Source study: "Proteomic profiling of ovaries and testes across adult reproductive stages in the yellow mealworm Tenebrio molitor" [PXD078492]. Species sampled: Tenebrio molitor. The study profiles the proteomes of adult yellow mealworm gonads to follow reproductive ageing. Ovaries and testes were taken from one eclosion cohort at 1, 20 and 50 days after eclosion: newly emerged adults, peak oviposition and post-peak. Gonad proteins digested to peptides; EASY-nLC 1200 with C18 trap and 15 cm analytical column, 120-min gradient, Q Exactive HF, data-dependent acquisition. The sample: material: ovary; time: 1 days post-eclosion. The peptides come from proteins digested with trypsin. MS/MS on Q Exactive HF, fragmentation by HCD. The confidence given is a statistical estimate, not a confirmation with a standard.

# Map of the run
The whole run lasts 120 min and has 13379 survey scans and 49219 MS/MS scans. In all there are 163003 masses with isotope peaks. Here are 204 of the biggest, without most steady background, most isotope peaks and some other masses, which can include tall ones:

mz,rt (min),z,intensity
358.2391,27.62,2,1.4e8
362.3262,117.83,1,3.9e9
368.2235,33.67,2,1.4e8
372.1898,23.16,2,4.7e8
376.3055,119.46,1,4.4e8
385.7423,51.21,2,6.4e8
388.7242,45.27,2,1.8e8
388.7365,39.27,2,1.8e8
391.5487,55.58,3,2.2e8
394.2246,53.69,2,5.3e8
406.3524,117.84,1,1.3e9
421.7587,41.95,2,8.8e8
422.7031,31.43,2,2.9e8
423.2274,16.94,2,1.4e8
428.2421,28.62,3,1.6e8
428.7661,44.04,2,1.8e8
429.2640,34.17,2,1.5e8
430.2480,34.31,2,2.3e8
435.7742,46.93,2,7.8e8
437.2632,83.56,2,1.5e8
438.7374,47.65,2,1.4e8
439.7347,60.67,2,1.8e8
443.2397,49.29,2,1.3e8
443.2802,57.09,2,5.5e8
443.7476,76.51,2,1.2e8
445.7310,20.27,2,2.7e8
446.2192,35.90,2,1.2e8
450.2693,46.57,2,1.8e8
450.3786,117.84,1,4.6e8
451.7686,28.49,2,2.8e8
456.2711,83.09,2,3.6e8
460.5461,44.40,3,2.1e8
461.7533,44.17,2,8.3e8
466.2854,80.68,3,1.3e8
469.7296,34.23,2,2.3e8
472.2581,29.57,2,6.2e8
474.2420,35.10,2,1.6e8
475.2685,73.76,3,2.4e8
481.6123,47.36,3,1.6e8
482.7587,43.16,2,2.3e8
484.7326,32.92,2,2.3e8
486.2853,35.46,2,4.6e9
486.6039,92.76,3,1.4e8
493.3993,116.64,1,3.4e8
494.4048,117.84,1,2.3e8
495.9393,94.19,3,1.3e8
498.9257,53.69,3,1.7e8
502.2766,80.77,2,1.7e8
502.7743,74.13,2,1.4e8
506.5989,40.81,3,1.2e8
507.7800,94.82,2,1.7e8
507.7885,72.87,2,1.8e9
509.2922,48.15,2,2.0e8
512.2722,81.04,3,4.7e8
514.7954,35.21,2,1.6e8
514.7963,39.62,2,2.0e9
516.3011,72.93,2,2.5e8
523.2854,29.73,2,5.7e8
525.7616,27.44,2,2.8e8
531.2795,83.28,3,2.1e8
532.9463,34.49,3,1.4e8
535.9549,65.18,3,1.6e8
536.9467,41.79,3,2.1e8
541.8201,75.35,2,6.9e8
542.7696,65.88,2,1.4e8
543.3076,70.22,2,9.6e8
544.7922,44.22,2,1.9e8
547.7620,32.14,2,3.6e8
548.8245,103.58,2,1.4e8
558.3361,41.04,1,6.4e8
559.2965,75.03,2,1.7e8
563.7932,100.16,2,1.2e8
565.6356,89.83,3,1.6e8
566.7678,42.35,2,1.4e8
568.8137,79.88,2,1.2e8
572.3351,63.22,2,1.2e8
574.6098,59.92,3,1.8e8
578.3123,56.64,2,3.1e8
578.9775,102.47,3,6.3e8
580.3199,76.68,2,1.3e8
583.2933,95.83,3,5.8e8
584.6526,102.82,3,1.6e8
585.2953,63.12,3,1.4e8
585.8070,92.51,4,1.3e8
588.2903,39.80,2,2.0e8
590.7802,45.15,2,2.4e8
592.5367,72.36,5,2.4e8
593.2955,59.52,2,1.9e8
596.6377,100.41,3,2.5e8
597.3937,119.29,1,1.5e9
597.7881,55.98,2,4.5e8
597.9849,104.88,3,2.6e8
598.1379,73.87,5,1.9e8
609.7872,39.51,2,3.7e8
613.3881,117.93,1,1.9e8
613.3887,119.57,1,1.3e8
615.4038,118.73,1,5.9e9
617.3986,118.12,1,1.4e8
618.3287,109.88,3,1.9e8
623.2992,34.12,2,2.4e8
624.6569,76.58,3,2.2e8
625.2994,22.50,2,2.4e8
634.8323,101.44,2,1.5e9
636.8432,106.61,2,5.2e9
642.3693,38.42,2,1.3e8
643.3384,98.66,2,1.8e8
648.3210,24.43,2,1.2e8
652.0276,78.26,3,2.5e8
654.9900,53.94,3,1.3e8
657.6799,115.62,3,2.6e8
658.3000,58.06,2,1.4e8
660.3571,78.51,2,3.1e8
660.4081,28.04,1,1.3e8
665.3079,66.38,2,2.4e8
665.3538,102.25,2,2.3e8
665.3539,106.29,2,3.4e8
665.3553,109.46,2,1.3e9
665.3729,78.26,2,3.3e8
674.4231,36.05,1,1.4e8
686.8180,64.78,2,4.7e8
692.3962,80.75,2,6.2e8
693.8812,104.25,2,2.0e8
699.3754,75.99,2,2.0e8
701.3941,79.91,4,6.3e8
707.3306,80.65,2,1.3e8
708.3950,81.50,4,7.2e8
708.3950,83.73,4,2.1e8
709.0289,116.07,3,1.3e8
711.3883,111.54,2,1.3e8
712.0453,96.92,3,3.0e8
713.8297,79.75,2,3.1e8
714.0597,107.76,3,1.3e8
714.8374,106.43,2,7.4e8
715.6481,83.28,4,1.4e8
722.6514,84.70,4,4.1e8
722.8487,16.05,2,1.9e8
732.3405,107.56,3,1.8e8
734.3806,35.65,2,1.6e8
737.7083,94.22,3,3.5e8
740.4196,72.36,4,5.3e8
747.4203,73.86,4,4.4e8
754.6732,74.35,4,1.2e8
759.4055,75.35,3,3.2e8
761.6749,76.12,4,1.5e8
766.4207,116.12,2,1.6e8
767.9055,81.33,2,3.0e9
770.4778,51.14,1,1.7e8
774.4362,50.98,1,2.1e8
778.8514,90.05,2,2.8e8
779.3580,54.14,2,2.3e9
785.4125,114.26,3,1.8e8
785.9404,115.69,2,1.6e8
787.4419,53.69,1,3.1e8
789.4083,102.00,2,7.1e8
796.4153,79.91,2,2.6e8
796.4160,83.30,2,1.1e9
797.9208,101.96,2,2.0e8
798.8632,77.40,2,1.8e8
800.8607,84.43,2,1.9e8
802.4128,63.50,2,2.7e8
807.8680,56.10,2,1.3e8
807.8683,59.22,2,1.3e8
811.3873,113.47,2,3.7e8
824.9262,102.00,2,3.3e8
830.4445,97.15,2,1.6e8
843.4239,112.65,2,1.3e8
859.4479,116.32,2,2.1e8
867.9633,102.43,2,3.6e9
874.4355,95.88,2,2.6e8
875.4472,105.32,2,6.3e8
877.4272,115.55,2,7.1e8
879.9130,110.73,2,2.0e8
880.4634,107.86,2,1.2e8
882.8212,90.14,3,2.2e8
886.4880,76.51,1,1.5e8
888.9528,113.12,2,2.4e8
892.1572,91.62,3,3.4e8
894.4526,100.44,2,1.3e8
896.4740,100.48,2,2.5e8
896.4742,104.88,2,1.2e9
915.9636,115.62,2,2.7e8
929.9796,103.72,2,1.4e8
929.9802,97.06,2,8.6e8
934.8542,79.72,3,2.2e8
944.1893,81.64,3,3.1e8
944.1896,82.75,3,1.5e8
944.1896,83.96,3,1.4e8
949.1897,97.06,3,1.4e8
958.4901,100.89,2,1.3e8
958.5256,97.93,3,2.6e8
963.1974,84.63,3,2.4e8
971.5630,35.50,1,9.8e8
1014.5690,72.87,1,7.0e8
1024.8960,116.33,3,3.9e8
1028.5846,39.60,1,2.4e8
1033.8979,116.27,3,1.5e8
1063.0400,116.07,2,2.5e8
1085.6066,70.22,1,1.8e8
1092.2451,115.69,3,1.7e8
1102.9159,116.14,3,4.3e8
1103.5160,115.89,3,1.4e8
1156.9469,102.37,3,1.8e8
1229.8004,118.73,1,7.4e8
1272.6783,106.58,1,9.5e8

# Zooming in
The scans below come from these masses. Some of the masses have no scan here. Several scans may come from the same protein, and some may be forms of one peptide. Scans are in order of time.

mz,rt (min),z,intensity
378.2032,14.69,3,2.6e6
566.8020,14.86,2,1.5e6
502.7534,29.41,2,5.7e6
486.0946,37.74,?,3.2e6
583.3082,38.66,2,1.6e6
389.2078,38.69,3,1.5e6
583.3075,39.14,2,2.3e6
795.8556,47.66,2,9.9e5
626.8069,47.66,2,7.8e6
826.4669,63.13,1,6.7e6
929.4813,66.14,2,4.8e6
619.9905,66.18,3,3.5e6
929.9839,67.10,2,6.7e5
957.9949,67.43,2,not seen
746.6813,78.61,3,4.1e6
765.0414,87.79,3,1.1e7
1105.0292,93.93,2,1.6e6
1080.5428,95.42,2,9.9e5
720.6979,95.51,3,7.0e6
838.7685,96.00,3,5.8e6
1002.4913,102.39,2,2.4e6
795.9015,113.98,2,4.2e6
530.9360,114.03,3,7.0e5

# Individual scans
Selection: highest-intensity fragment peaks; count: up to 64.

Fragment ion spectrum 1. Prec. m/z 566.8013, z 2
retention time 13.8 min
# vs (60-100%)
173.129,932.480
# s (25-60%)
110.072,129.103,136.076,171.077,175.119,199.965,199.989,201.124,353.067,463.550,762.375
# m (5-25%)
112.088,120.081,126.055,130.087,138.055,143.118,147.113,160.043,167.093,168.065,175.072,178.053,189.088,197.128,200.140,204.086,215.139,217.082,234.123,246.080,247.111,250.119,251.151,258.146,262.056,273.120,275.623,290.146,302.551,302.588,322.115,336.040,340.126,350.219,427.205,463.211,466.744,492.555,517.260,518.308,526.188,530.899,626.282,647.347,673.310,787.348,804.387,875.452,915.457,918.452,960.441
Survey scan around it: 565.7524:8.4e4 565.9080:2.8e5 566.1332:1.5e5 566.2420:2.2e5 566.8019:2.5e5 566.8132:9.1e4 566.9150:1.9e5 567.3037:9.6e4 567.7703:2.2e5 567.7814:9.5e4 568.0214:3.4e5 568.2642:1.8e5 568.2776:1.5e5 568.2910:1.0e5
Match: SIGLDENTRK
Reliability: 99%
Other contenders: none
Protein: Uncharacterized protein (GEV33_004655, A0A8J6LMG0)
Fragment assignments: 147.113: y1, 518.308: y4, 647.347: y5, 762.375: y6, 875.452: y7, 932.480: y8, 466.744: y8^2, 201.124: b2, 258.146: b3, 129.103: y1-18, 130.087: y1-17, 915.457: y8-17, 173.129: a2, 112.088: imm R-17

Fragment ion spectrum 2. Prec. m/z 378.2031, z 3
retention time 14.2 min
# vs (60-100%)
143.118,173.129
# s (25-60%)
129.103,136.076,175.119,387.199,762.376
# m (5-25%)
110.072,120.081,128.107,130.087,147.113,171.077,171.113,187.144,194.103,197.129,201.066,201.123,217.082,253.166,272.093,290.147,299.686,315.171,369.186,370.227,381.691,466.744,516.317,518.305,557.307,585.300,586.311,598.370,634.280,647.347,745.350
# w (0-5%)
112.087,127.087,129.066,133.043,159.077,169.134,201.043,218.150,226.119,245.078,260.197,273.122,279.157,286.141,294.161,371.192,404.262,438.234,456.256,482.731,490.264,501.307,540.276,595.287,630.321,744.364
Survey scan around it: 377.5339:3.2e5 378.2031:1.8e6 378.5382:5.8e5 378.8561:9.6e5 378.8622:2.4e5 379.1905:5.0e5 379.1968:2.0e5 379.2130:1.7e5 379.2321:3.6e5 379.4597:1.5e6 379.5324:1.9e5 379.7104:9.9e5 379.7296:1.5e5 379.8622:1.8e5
The same neutral mass as scan 1, in a different charge state and at about the same time. Recurring here: scan 1's b2, y1, y4, y5, y6 and y8^2.
Match: SIGLDENTRK
Reliability: 99%
Other contenders: none
Protein: Uncharacterized protein (GEV33_004655, A0A8J6LMG0)
Fragment assignments: 147.113: y1, 404.262: y3, 518.305: y4, 647.347: y5, 762.376: y6, 381.691: y6^2, 438.234: y7^2, 466.744: y8^2, 201.123: b2, 129.103: y1-18, 130.087: y1-17, 630.321: y5-17, 315.171: y5-18^2, 744.364: y6-18, 745.350: y6-17, 173.129: a2, 286.141: int. GLD, 112.087: imm R-17

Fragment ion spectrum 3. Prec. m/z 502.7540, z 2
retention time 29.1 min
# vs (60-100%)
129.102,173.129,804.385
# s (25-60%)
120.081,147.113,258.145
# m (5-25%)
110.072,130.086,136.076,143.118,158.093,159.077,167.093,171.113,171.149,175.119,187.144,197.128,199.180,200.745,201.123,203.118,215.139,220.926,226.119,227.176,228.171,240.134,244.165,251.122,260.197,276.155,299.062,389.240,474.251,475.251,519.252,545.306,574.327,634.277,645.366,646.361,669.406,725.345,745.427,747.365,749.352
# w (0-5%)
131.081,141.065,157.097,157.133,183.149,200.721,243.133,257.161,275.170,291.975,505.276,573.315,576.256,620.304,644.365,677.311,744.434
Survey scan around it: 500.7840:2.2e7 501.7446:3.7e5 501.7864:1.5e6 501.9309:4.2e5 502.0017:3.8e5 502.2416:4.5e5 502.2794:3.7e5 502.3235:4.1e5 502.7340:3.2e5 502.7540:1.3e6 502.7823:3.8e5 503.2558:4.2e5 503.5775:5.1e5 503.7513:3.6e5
Against scan 2, the neutral mass is about 128.09 Da lighter. Shared peaks include scan 2's b2. Moved by the same mass: that scan's y5 to 519.252 (y4 here), y6 to 634.277 (y5 here).
Match: SIGLDENTR
Reliability: 99%
Other contenders: none
Protein: Uncharacterized protein (GEV33_004655, A0A8J6LMG0)
Fragment assignments: 175.119: y1, 519.252: y4, 634.277: y5, 747.365: y6, 804.385: y7, 201.123: b2, 258.145: b3, 158.093: y1-17, 251.122: y4-18^2, 240.134: b3-18, 173.129: a2

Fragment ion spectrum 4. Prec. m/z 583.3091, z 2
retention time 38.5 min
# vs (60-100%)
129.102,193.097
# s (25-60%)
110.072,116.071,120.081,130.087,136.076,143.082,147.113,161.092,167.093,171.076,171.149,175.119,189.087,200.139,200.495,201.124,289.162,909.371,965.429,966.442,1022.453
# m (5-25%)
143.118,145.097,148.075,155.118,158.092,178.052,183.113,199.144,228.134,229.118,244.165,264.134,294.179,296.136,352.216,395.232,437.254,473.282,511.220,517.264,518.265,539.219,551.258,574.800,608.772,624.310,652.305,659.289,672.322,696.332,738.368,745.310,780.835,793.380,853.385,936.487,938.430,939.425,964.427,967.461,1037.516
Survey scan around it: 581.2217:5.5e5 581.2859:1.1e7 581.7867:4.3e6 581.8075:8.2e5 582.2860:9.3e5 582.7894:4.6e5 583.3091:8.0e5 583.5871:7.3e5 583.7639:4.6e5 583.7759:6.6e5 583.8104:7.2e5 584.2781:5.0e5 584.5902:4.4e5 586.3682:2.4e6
Match: KALDEDVTFK
Reliability: 99%
Other contenders: none
Protein: Uncharacterized protein (GEV33_004655, A0A8J6LMG0)
Fragment assignments: 147.113: y1, 294.179: y2, 395.232: y3, 738.368: y6, 853.385: y7, 1037.516: y9, 200.139: b2, 672.322: b6, 129.102: y1-18, 130.087: y1-17, 183.113: b2-17, 574.800: precursor-17^2, 120.081: imm F

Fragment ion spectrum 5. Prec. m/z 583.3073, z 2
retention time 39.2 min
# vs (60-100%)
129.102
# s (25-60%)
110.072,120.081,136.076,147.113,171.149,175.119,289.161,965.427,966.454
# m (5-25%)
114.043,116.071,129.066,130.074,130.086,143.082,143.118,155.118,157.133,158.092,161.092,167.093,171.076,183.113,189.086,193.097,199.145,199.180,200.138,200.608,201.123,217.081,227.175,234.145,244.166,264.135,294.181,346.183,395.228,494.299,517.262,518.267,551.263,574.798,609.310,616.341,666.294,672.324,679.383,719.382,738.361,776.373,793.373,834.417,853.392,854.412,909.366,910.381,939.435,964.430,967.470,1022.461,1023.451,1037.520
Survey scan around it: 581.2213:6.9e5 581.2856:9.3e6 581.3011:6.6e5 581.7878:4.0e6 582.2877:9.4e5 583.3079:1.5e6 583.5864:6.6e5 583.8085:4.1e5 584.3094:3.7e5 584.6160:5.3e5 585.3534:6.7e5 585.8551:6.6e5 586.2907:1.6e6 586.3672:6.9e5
Same precursor as scan 4. The peaks in common include scan 4's b2, b6, y1, y2, y3, y6, y7 and y9.
Match: KALDEDVTFK
Reliability: 99%
Other contenders: none
Protein: Uncharacterized protein (GEV33_004655, A0A8J6LMG0)
Fragment assignments: 147.113: y1, 294.181: y2, 395.228: y3, 494.299: y4, 738.361: y6, 853.392: y7, 1037.520: y9, 200.138: b2, 672.324: b6, 129.102: y1-18, 130.086: y1-17, 183.113: b2-17, 854.412: b8-18, 574.798: precursor-17^2, 120.081: imm F

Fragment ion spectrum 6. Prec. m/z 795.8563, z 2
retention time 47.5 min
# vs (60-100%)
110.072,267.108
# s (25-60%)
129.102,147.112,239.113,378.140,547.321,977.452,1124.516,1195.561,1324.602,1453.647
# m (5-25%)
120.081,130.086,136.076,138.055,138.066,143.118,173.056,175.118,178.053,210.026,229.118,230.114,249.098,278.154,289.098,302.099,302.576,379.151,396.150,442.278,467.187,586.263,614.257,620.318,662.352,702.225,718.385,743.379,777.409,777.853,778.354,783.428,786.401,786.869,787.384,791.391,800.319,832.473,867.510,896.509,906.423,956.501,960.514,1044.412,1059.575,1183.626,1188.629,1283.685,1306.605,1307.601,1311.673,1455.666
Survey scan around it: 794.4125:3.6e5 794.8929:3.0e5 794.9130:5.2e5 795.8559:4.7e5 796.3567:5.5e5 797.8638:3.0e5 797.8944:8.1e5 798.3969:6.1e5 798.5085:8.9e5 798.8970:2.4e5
Match: HEEAFADEDLATSR
Reliability: 99%
Other contenders: none
Protein: Uncharacterized protein (GEV33_004655, A0A8J6LMG0)
Fragment assignments: 175.118: y1, 547.321: y5, 662.352: y6, 791.391: y7, 906.423: y8, 977.452: y9, 1124.516: y10, 1195.561: y11, 1324.602: y12, 1453.647: y13, 267.108: b2, 396.150: b3, 467.187: b4, 614.257: b5, 800.319: b7, 1306.605: y12-18, 249.098: b2-18, 378.140: b3-18, 239.113: a2, 586.263: a5, 229.118: int. DL, 110.072: imm H, 120.081: imm F, 1307.601: y12-18+i

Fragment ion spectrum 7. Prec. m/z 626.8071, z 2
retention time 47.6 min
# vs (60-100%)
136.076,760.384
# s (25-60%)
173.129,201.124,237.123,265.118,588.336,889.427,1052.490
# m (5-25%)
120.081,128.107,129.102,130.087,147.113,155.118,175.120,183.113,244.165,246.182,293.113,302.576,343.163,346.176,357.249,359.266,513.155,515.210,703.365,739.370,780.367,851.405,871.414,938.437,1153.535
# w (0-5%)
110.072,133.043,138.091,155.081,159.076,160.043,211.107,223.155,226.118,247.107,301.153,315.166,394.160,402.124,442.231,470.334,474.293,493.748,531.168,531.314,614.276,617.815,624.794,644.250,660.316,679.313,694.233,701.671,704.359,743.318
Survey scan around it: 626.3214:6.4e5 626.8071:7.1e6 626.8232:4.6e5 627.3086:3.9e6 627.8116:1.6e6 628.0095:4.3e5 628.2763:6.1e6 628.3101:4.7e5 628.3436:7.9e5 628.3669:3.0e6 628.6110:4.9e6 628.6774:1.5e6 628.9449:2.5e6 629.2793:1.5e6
Match: VTYEGDGGDLVK
Reliability: 99%
Other contenders: none
Protein: Uncharacterized protein (GEV33_004655, A0A8J6LMG0)
Fragment assignments: 147.113: y1, 246.182: y2, 359.266: y3, 474.293: y4, 531.314: y5, 588.336: y6, 703.365: y7, 760.384: y8, 889.427: y9, 1052.490: y10, 1153.535: y11, 201.124: b2, 129.102: y1-18, 130.087: y1-17, 871.414: y9-18, 183.113: b2-18, 346.176: b3-18, 173.129: a2, 237.123: int. TY-28, 247.107: int. TY-18, 265.118: int. TY, 293.113: int. YE, 343.163: int. GGDL, 394.160: int. TYE, 136.076: imm Y

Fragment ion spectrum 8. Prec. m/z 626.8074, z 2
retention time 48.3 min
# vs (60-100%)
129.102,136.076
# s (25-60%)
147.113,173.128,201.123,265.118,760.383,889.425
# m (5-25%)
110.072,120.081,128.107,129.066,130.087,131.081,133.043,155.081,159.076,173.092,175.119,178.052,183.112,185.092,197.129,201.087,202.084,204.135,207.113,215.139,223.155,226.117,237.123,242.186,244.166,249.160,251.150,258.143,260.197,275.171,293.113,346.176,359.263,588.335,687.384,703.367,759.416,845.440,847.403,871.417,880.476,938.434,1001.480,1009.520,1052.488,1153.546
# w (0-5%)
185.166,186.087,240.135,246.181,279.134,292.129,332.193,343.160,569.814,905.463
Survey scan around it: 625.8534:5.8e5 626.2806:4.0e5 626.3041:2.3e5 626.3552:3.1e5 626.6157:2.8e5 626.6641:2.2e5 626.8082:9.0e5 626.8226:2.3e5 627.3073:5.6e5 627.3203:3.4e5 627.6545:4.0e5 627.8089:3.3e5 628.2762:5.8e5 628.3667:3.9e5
The same precursor as scan 7. Recurring here: scan 7's y2, y3, y6, y7, y8, y9, y10 and y11.
Match: VTYEGDGGDLVK
Reliability: 99%
Other contenders: none
Protein: Uncharacterized protein (GEV33_004655, A0A8J6LMG0)
Fragment assignments: 147.113: y1, 246.181: y2, 359.263: y3, 588.335: y6, 703.367: y7, 760.383: y8, 889.425: y9, 1052.488: y10, 1153.546: y11, 201.123: b2, 129.102: y1-18, 130.087: y1-17, 871.417: y9-18, 183.112: b2-18, 346.176: b3-18, 173.128: a2, 237.123: int. TY-28, 265.118: int. TY, 293.113: int. YE, 343.160: int. GGDL, 136.076: imm Y

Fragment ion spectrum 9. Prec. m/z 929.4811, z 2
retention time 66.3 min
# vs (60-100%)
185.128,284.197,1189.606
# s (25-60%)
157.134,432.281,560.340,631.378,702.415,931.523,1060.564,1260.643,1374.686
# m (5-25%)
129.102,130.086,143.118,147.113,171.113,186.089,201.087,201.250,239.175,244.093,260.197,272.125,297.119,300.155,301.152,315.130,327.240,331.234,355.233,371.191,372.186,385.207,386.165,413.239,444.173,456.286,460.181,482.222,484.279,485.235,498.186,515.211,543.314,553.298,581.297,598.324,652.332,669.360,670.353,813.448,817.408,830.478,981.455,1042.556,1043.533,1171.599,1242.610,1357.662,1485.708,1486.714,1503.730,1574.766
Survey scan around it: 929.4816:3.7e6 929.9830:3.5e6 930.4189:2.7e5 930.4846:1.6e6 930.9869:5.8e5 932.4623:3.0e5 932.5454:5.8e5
Match: ALVAENAEETQAAQTAIK
Reliability: 99%
Other contenders: none
Protein: Uncharacterized protein (GEV33_004655, A0A8J6LMG0)
Fragment assignments: 147.113: y1, 260.197: y2, 331.234: y3, 432.281: y4, 560.340: y5, 631.378: y6, 702.415: y7, 830.478: y8, 931.523: y9, 1060.564: y10, 1189.606: y11, 1260.643: y12, 1374.686: y13, 1503.730: y14, 1574.766: y15, 185.128: b2, 284.197: b3, 355.233: b4, 484.279: b5, 598.324: b6, 669.360: b7, 129.102: y1-18, 130.086: y1-17, 543.314: y5-17, 813.448: y8-17, 1042.556: y10-18, 1043.533: y10-17, 1171.599: y11-18, 1357.662: y13-17, 1485.708: y14-18, 1486.714: y14-17, 581.297: b6-17, 652.332: b7-17, 157.134: a2, 327.240: a4, 143.118: int. VA-28, 171.113: int. VA, 186.089: int. NA, 201.087: int. AE, 244.093: int. EN, 297.119: int. AEN-18, 300.155: int. VAE, 301.152: int. TQA, 315.130: int. AEN, 372.186: int. TQAA, 386.165: int. AENA, 413.239: int. LVAE, 444.173: int. ENAE

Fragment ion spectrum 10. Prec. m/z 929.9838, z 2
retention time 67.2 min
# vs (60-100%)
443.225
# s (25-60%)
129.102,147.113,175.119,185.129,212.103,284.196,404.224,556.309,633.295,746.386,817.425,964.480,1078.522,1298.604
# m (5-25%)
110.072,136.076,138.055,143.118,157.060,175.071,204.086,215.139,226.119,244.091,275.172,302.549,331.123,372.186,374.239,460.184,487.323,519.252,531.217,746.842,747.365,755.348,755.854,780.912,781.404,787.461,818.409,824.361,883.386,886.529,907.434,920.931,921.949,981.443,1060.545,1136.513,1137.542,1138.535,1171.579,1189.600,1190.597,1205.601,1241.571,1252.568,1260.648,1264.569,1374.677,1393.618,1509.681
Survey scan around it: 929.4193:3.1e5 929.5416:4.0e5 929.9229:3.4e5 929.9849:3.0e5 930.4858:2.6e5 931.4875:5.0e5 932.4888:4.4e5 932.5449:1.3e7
Match: ALVAENAEETQAAQTAIK isolated at M+1
Reliability: 90%
Other contenders: none
Protein: Uncharacterized protein (GEV33_004655, A0A8J6LMG0)
Fragment assignments: 147.113: y1, 1060.545: y10, 1189.600: y11, 1260.648: y12, 1374.677: y13, 185.129: b2, 284.196: b3, 1298.604: b13, 129.102: y1-18, 1171.579: y11-18, 1138.535: b11-18, 1190.597: y11+i

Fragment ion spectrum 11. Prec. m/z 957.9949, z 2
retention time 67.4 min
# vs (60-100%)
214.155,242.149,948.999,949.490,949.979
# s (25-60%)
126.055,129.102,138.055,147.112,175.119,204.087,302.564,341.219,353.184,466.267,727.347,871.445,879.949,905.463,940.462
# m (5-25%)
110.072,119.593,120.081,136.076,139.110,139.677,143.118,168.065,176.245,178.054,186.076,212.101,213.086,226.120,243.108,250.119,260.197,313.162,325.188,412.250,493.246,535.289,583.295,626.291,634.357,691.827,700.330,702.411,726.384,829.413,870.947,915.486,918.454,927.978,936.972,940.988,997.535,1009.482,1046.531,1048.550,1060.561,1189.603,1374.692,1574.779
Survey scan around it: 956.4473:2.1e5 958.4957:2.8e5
Compared with scan 9, the neutral mass is about 57.03 Da heavier. Shared peaks include that scan's y1, y2, y7, y10, y11, y13 and y15. Moved by the same mass: that scan's b2 to 242.149, b3 to 341.219, b4 to 412.250, b7 to 726.384.
Match: [+57.0215]-ALVAENAEETQAAQTAIK
Reliability: 70%
Other contenders: none
Protein: Uncharacterized protein (GEV33_004655, A0A8J6LMG0), if the peptide is right
Fragment assignments: 147.112: y1, 260.197: y2, 702.411: y7, 466.267: y9^2, 1060.561: y10, 1189.603: y11, 1374.692: y13, 1574.779: y15, 242.149: b2, 341.219: b3, 412.250: b4, 726.384: b7, 129.102: y1-18, 214.155: a2, 948.999: precursor-18^2, 949.490: precursor-17^2

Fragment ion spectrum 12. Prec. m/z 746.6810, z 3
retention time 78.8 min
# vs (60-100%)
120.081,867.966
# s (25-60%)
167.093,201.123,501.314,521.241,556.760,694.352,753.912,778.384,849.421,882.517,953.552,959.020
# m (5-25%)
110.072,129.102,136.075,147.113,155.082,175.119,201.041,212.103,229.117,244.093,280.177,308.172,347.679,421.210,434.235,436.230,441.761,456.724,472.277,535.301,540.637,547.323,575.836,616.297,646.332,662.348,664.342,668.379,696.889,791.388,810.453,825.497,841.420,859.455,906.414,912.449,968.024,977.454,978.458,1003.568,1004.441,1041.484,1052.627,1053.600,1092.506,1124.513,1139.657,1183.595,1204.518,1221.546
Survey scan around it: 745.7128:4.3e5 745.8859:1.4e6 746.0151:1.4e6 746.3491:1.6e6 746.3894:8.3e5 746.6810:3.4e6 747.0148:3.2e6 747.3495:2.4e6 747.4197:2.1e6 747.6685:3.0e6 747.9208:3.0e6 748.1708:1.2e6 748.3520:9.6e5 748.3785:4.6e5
Match: DIFNRHEEAFADEDLATSR isolated at M+2
Reliability: 99%
Other contenders: none
Protein: Uncharacterized protein (GEV33_004655, A0A8J6LMG0)
Fragment assignments: 175.119: y1, 434.235: y4, 547.323: y5, 662.348: y6, 791.388: y7, 906.414: y8, 977.454: y9, 1124.513: y10, 229.117: b2, 646.332: b5, 912.449: b7, 456.724: b7^2, 1041.484: b8, 521.241: b8^2, 556.760: b9^2, 201.123: a2, 110.072: imm H, 120.081: imm F, 978.458: y9+i

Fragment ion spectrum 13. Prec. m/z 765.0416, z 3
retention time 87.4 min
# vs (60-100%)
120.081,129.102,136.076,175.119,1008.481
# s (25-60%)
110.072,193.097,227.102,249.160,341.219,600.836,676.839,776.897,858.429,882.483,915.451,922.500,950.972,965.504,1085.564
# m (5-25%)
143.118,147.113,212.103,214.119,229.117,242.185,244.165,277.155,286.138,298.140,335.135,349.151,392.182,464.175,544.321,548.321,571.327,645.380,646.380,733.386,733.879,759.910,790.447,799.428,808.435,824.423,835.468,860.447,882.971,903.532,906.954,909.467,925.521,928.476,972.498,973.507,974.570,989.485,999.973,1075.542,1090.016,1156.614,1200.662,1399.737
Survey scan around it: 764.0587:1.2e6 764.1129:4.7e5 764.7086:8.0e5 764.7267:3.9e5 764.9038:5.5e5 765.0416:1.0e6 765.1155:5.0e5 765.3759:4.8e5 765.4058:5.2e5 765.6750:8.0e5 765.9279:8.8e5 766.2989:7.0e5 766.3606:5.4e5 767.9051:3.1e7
Match: IYDANYSIGQNYYRPALDR isolated at M+1
Reliability: 99%
Other contenders: none
Protein: Uncharacterized protein (GEV33_004655, A0A8J6LMG0)
Fragment assignments: 175.119: y1, 571.327: y5, 676.839: y11^2, 733.386: y12^2, 776.897: y13^2, 858.429: y14^2, 915.451: y15^2, 950.972: y16^2, 1008.481: y17^2, 1090.016: y18^2, 277.155: b2, 392.182: b3, 999.973: y17-17^2, 249.160: a2, 349.151: int. ANY, 464.175: int. YDAN, 136.076: imm Y

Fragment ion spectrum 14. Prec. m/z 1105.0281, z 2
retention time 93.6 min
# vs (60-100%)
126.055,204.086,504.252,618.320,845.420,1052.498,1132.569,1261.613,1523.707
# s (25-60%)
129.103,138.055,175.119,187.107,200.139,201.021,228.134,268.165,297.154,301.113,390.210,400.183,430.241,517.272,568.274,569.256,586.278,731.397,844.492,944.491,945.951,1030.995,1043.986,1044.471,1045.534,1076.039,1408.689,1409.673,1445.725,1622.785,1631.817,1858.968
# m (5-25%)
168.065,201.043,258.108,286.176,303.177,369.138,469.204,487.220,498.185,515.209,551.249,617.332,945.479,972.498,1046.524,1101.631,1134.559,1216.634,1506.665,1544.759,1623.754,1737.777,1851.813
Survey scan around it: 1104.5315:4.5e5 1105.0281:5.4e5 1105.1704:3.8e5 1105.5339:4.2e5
Match: VSVANDVDFESTVNNINSQR isolated at M+1
Reliability: 99%
Other contenders: none
Protein: Uncharacterized protein (GEV33_004655, A0A8J6LMG0)
Fragment assignments: 175.119: y1, 303.177: y2, 390.210: y3, 504.252: y4, 617.332: y5, 845.420: y7, 944.491: y8, 1045.534: y9, 1132.569: y10, 1261.613: y11, 1408.689: y12, 1523.707: y13, 1622.785: y14, 187.107: b2, 286.176: b3, 586.278: b6, 487.220: y4-17, 1506.665: y13-17, 268.165: b3-18, 568.274: b6-18, 569.256: b6-17, 200.139: int. NI-28, 228.134: int. NI, 301.113: int. AND, 400.183: int. VAND

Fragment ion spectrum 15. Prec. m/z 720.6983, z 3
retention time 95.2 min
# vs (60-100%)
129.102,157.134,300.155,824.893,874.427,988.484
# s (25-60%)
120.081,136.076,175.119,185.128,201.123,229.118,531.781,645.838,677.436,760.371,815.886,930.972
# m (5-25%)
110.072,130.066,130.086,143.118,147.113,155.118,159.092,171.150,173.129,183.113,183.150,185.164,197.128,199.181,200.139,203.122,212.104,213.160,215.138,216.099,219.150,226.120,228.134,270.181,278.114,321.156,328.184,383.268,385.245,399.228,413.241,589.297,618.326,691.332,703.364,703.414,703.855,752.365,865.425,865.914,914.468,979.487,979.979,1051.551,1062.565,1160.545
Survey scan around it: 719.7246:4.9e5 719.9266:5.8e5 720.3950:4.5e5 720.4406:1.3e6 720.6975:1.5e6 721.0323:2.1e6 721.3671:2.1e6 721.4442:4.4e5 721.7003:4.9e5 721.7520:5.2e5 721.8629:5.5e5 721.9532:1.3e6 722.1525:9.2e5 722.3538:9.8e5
Match: ALDLVENDIDEETASTLRR
Reliability: 99%
Other contenders: none
Protein: Uncharacterized protein (GEV33_004655, A0A8J6LMG0)
Fragment assignments: 175.119: y1, 1062.565: y9, 531.781: y9^2, 589.297: y10^2, 645.838: y11^2, 760.371: y13^2, 824.893: y14^2, 874.427: y15^2, 930.972: y16^2, 988.484: y17^2, 185.128: b2, 300.155: b3, 413.241: b4, 1160.545: y10-17, 815.886: y14-18^2, 865.425: y15-18^2, 865.914: y15-17^2, 979.487: y17-18^2, 157.134: a2, 385.245: a4, 185.164: int. LV-28, 197.128: int. TL-18, 201.123: int. LD-28, 213.160: int. LV, 215.138: int. TL, 229.118: int. LD, 328.184: int. DLV

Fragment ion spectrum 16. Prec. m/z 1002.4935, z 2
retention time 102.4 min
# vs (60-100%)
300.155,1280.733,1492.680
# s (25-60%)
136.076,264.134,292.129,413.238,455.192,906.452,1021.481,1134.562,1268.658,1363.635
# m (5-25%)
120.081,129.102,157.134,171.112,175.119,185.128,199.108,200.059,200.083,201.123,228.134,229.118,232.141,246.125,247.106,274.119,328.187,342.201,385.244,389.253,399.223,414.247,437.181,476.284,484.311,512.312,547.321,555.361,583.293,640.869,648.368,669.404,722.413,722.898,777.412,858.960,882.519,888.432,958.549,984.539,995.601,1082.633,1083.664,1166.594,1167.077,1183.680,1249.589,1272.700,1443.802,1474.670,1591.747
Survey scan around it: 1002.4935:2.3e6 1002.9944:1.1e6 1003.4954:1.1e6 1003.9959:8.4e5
Compared with scan 15, the neutral mass is about 156.10 Da lighter. Shared peaks include scan 15's b2, b3, b4 and y1. Moved by the same mass: scan 15's y9 to 906.452 (y8 here).
Match: ALDLVENDIDEETASTLR
Reliability: 99%
Other contenders: none
Protein: Uncharacterized protein (GEV33_004655, A0A8J6LMG0)
Fragment assignments: 175.119: y1, 389.253: y3, 476.284: y4, 547.321: y5, 648.368: y6, 777.412: y7, 906.452: y8, 1021.481: y9, 1134.562: y10, 1249.589: y11, 1363.635: y12, 1492.680: y13, 1591.747: y14, 185.128: b2, 300.155: b3, 413.238: b4, 512.312: b5, 888.432: y8-18, 1474.670: y13-18, 157.134: a2, 385.244: a4, 484.311: a5, 201.123: int. LD-28, 229.118: int. LD, 328.187: int. DLV, 342.201: int. LDL

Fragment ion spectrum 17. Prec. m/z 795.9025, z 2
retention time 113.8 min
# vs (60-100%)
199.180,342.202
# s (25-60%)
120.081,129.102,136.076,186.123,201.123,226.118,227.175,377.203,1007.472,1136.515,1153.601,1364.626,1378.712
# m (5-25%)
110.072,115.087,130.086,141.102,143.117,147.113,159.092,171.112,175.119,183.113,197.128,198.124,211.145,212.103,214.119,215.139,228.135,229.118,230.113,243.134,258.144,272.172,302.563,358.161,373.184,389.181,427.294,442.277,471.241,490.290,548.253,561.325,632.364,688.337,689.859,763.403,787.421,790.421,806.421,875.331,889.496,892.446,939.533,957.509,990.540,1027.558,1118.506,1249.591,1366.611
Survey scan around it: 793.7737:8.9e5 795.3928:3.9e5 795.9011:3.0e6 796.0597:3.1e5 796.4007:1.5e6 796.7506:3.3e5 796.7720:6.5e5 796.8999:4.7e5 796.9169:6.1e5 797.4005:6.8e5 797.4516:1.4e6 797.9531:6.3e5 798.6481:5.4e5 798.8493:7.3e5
Match: ILDIEDEMAALTEK
Reliability: 99%
Other contenders: none
Protein: Uncharacterized protein (GEV33_004655, A0A8J6LMG0)
Fragment assignments: 147.113: y1, 377.203: y3, 490.290: y4, 561.325: y5, 632.364: y6, 763.403: y7, 892.446: y8, 1007.472: y9, 1136.515: y10, 1249.591: y11, 1364.626: y12, 227.175: b2, 342.202: b3, 129.102: y1-18, 130.086: y1-17, 258.144: y2-18, 1118.506: y10-18, 199.180: a2, 197.128: int. LT-18, 201.123: int. LD-28, 215.139: int. LT, 229.118: int. LD, 243.134: int. IE, 358.161: int. DIE

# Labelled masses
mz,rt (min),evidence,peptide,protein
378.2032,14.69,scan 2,SIGLDENTRK,Uncharacterized protein (A0A8J6LMG0)
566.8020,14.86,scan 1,SIGLDENTRK,Uncharacterized protein (A0A8J6LMG0)
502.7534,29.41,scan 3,SIGLDENTR,Uncharacterized protein (A0A8J6LMG0)
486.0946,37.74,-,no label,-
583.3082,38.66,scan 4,KALDEDVTFK,Uncharacterized protein (A0A8J6LMG0)
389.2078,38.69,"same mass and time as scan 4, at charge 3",KALDEDVTFK,Uncharacterized protein (A0A8J6LMG0)
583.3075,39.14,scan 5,KALDEDVTFK,Uncharacterized protein (A0A8J6LMG0)
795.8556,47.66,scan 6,HEEAFADEDLATSR,Uncharacterized protein (A0A8J6LMG0)
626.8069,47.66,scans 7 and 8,VTYEGDGGDLVK,Uncharacterized protein (A0A8J6LMG0)
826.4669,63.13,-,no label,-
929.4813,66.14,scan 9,ALVAENAEETQAAQTAIK,Uncharacterized protein (A0A8J6LMG0)
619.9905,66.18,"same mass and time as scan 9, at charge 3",ALVAENAEETQAAQTAIK,Uncharacterized protein (A0A8J6LMG0)
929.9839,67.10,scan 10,ALVAENAEETQAAQTAIK isolated at M+1,Uncharacterized protein (A0A8J6LMG0)
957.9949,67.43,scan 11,[+57.0215]-ALVAENAEETQAAQTAIK (uncertain),"Uncharacterized protein (A0A8J6LMG0), if the peptide is right"
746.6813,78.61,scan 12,DIFNRHEEAFADEDLATSR isolated at M+2,Uncharacterized protein (A0A8J6LMG0)
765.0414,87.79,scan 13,IYDANYSIGQNYYRPALDR isolated at M+1,Uncharacterized protein (A0A8J6LMG0)
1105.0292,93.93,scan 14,VSVANDVDFESTVNNINSQR isolated at M+1,Uncharacterized protein (A0A8J6LMG0)
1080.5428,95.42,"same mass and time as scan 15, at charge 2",ALDLVENDIDEETASTLRR,Uncharacterized protein (A0A8J6LMG0)
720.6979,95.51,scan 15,ALDLVENDIDEETASTLRR,Uncharacterized protein (A0A8J6LMG0)
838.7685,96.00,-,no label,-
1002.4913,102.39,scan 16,ALDLVENDIDEETASTLR,Uncharacterized protein (A0A8J6LMG0)
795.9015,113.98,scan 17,ILDIEDEMAALTEK,Uncharacterized protein (A0A8J6LMG0)
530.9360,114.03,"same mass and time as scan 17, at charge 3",ILDIEDEMAALTEK,Uncharacterized protein (A0A8J6LMG0)

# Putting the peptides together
- Scans 1, 2, 3, 4, 5, 6, 7, 8, 9, 10, 12, 13, 14, 15, 16 and 17: 12 peptides of Uncharacterized protein (GEV33_004655, A0A8J6LMG0). These scans cover residues 14-32, 52-70, 94-112, 119-138, 149-167, 173-184, 209-222 and 235-252 of its 267 residues. Scan 11 may belong here too.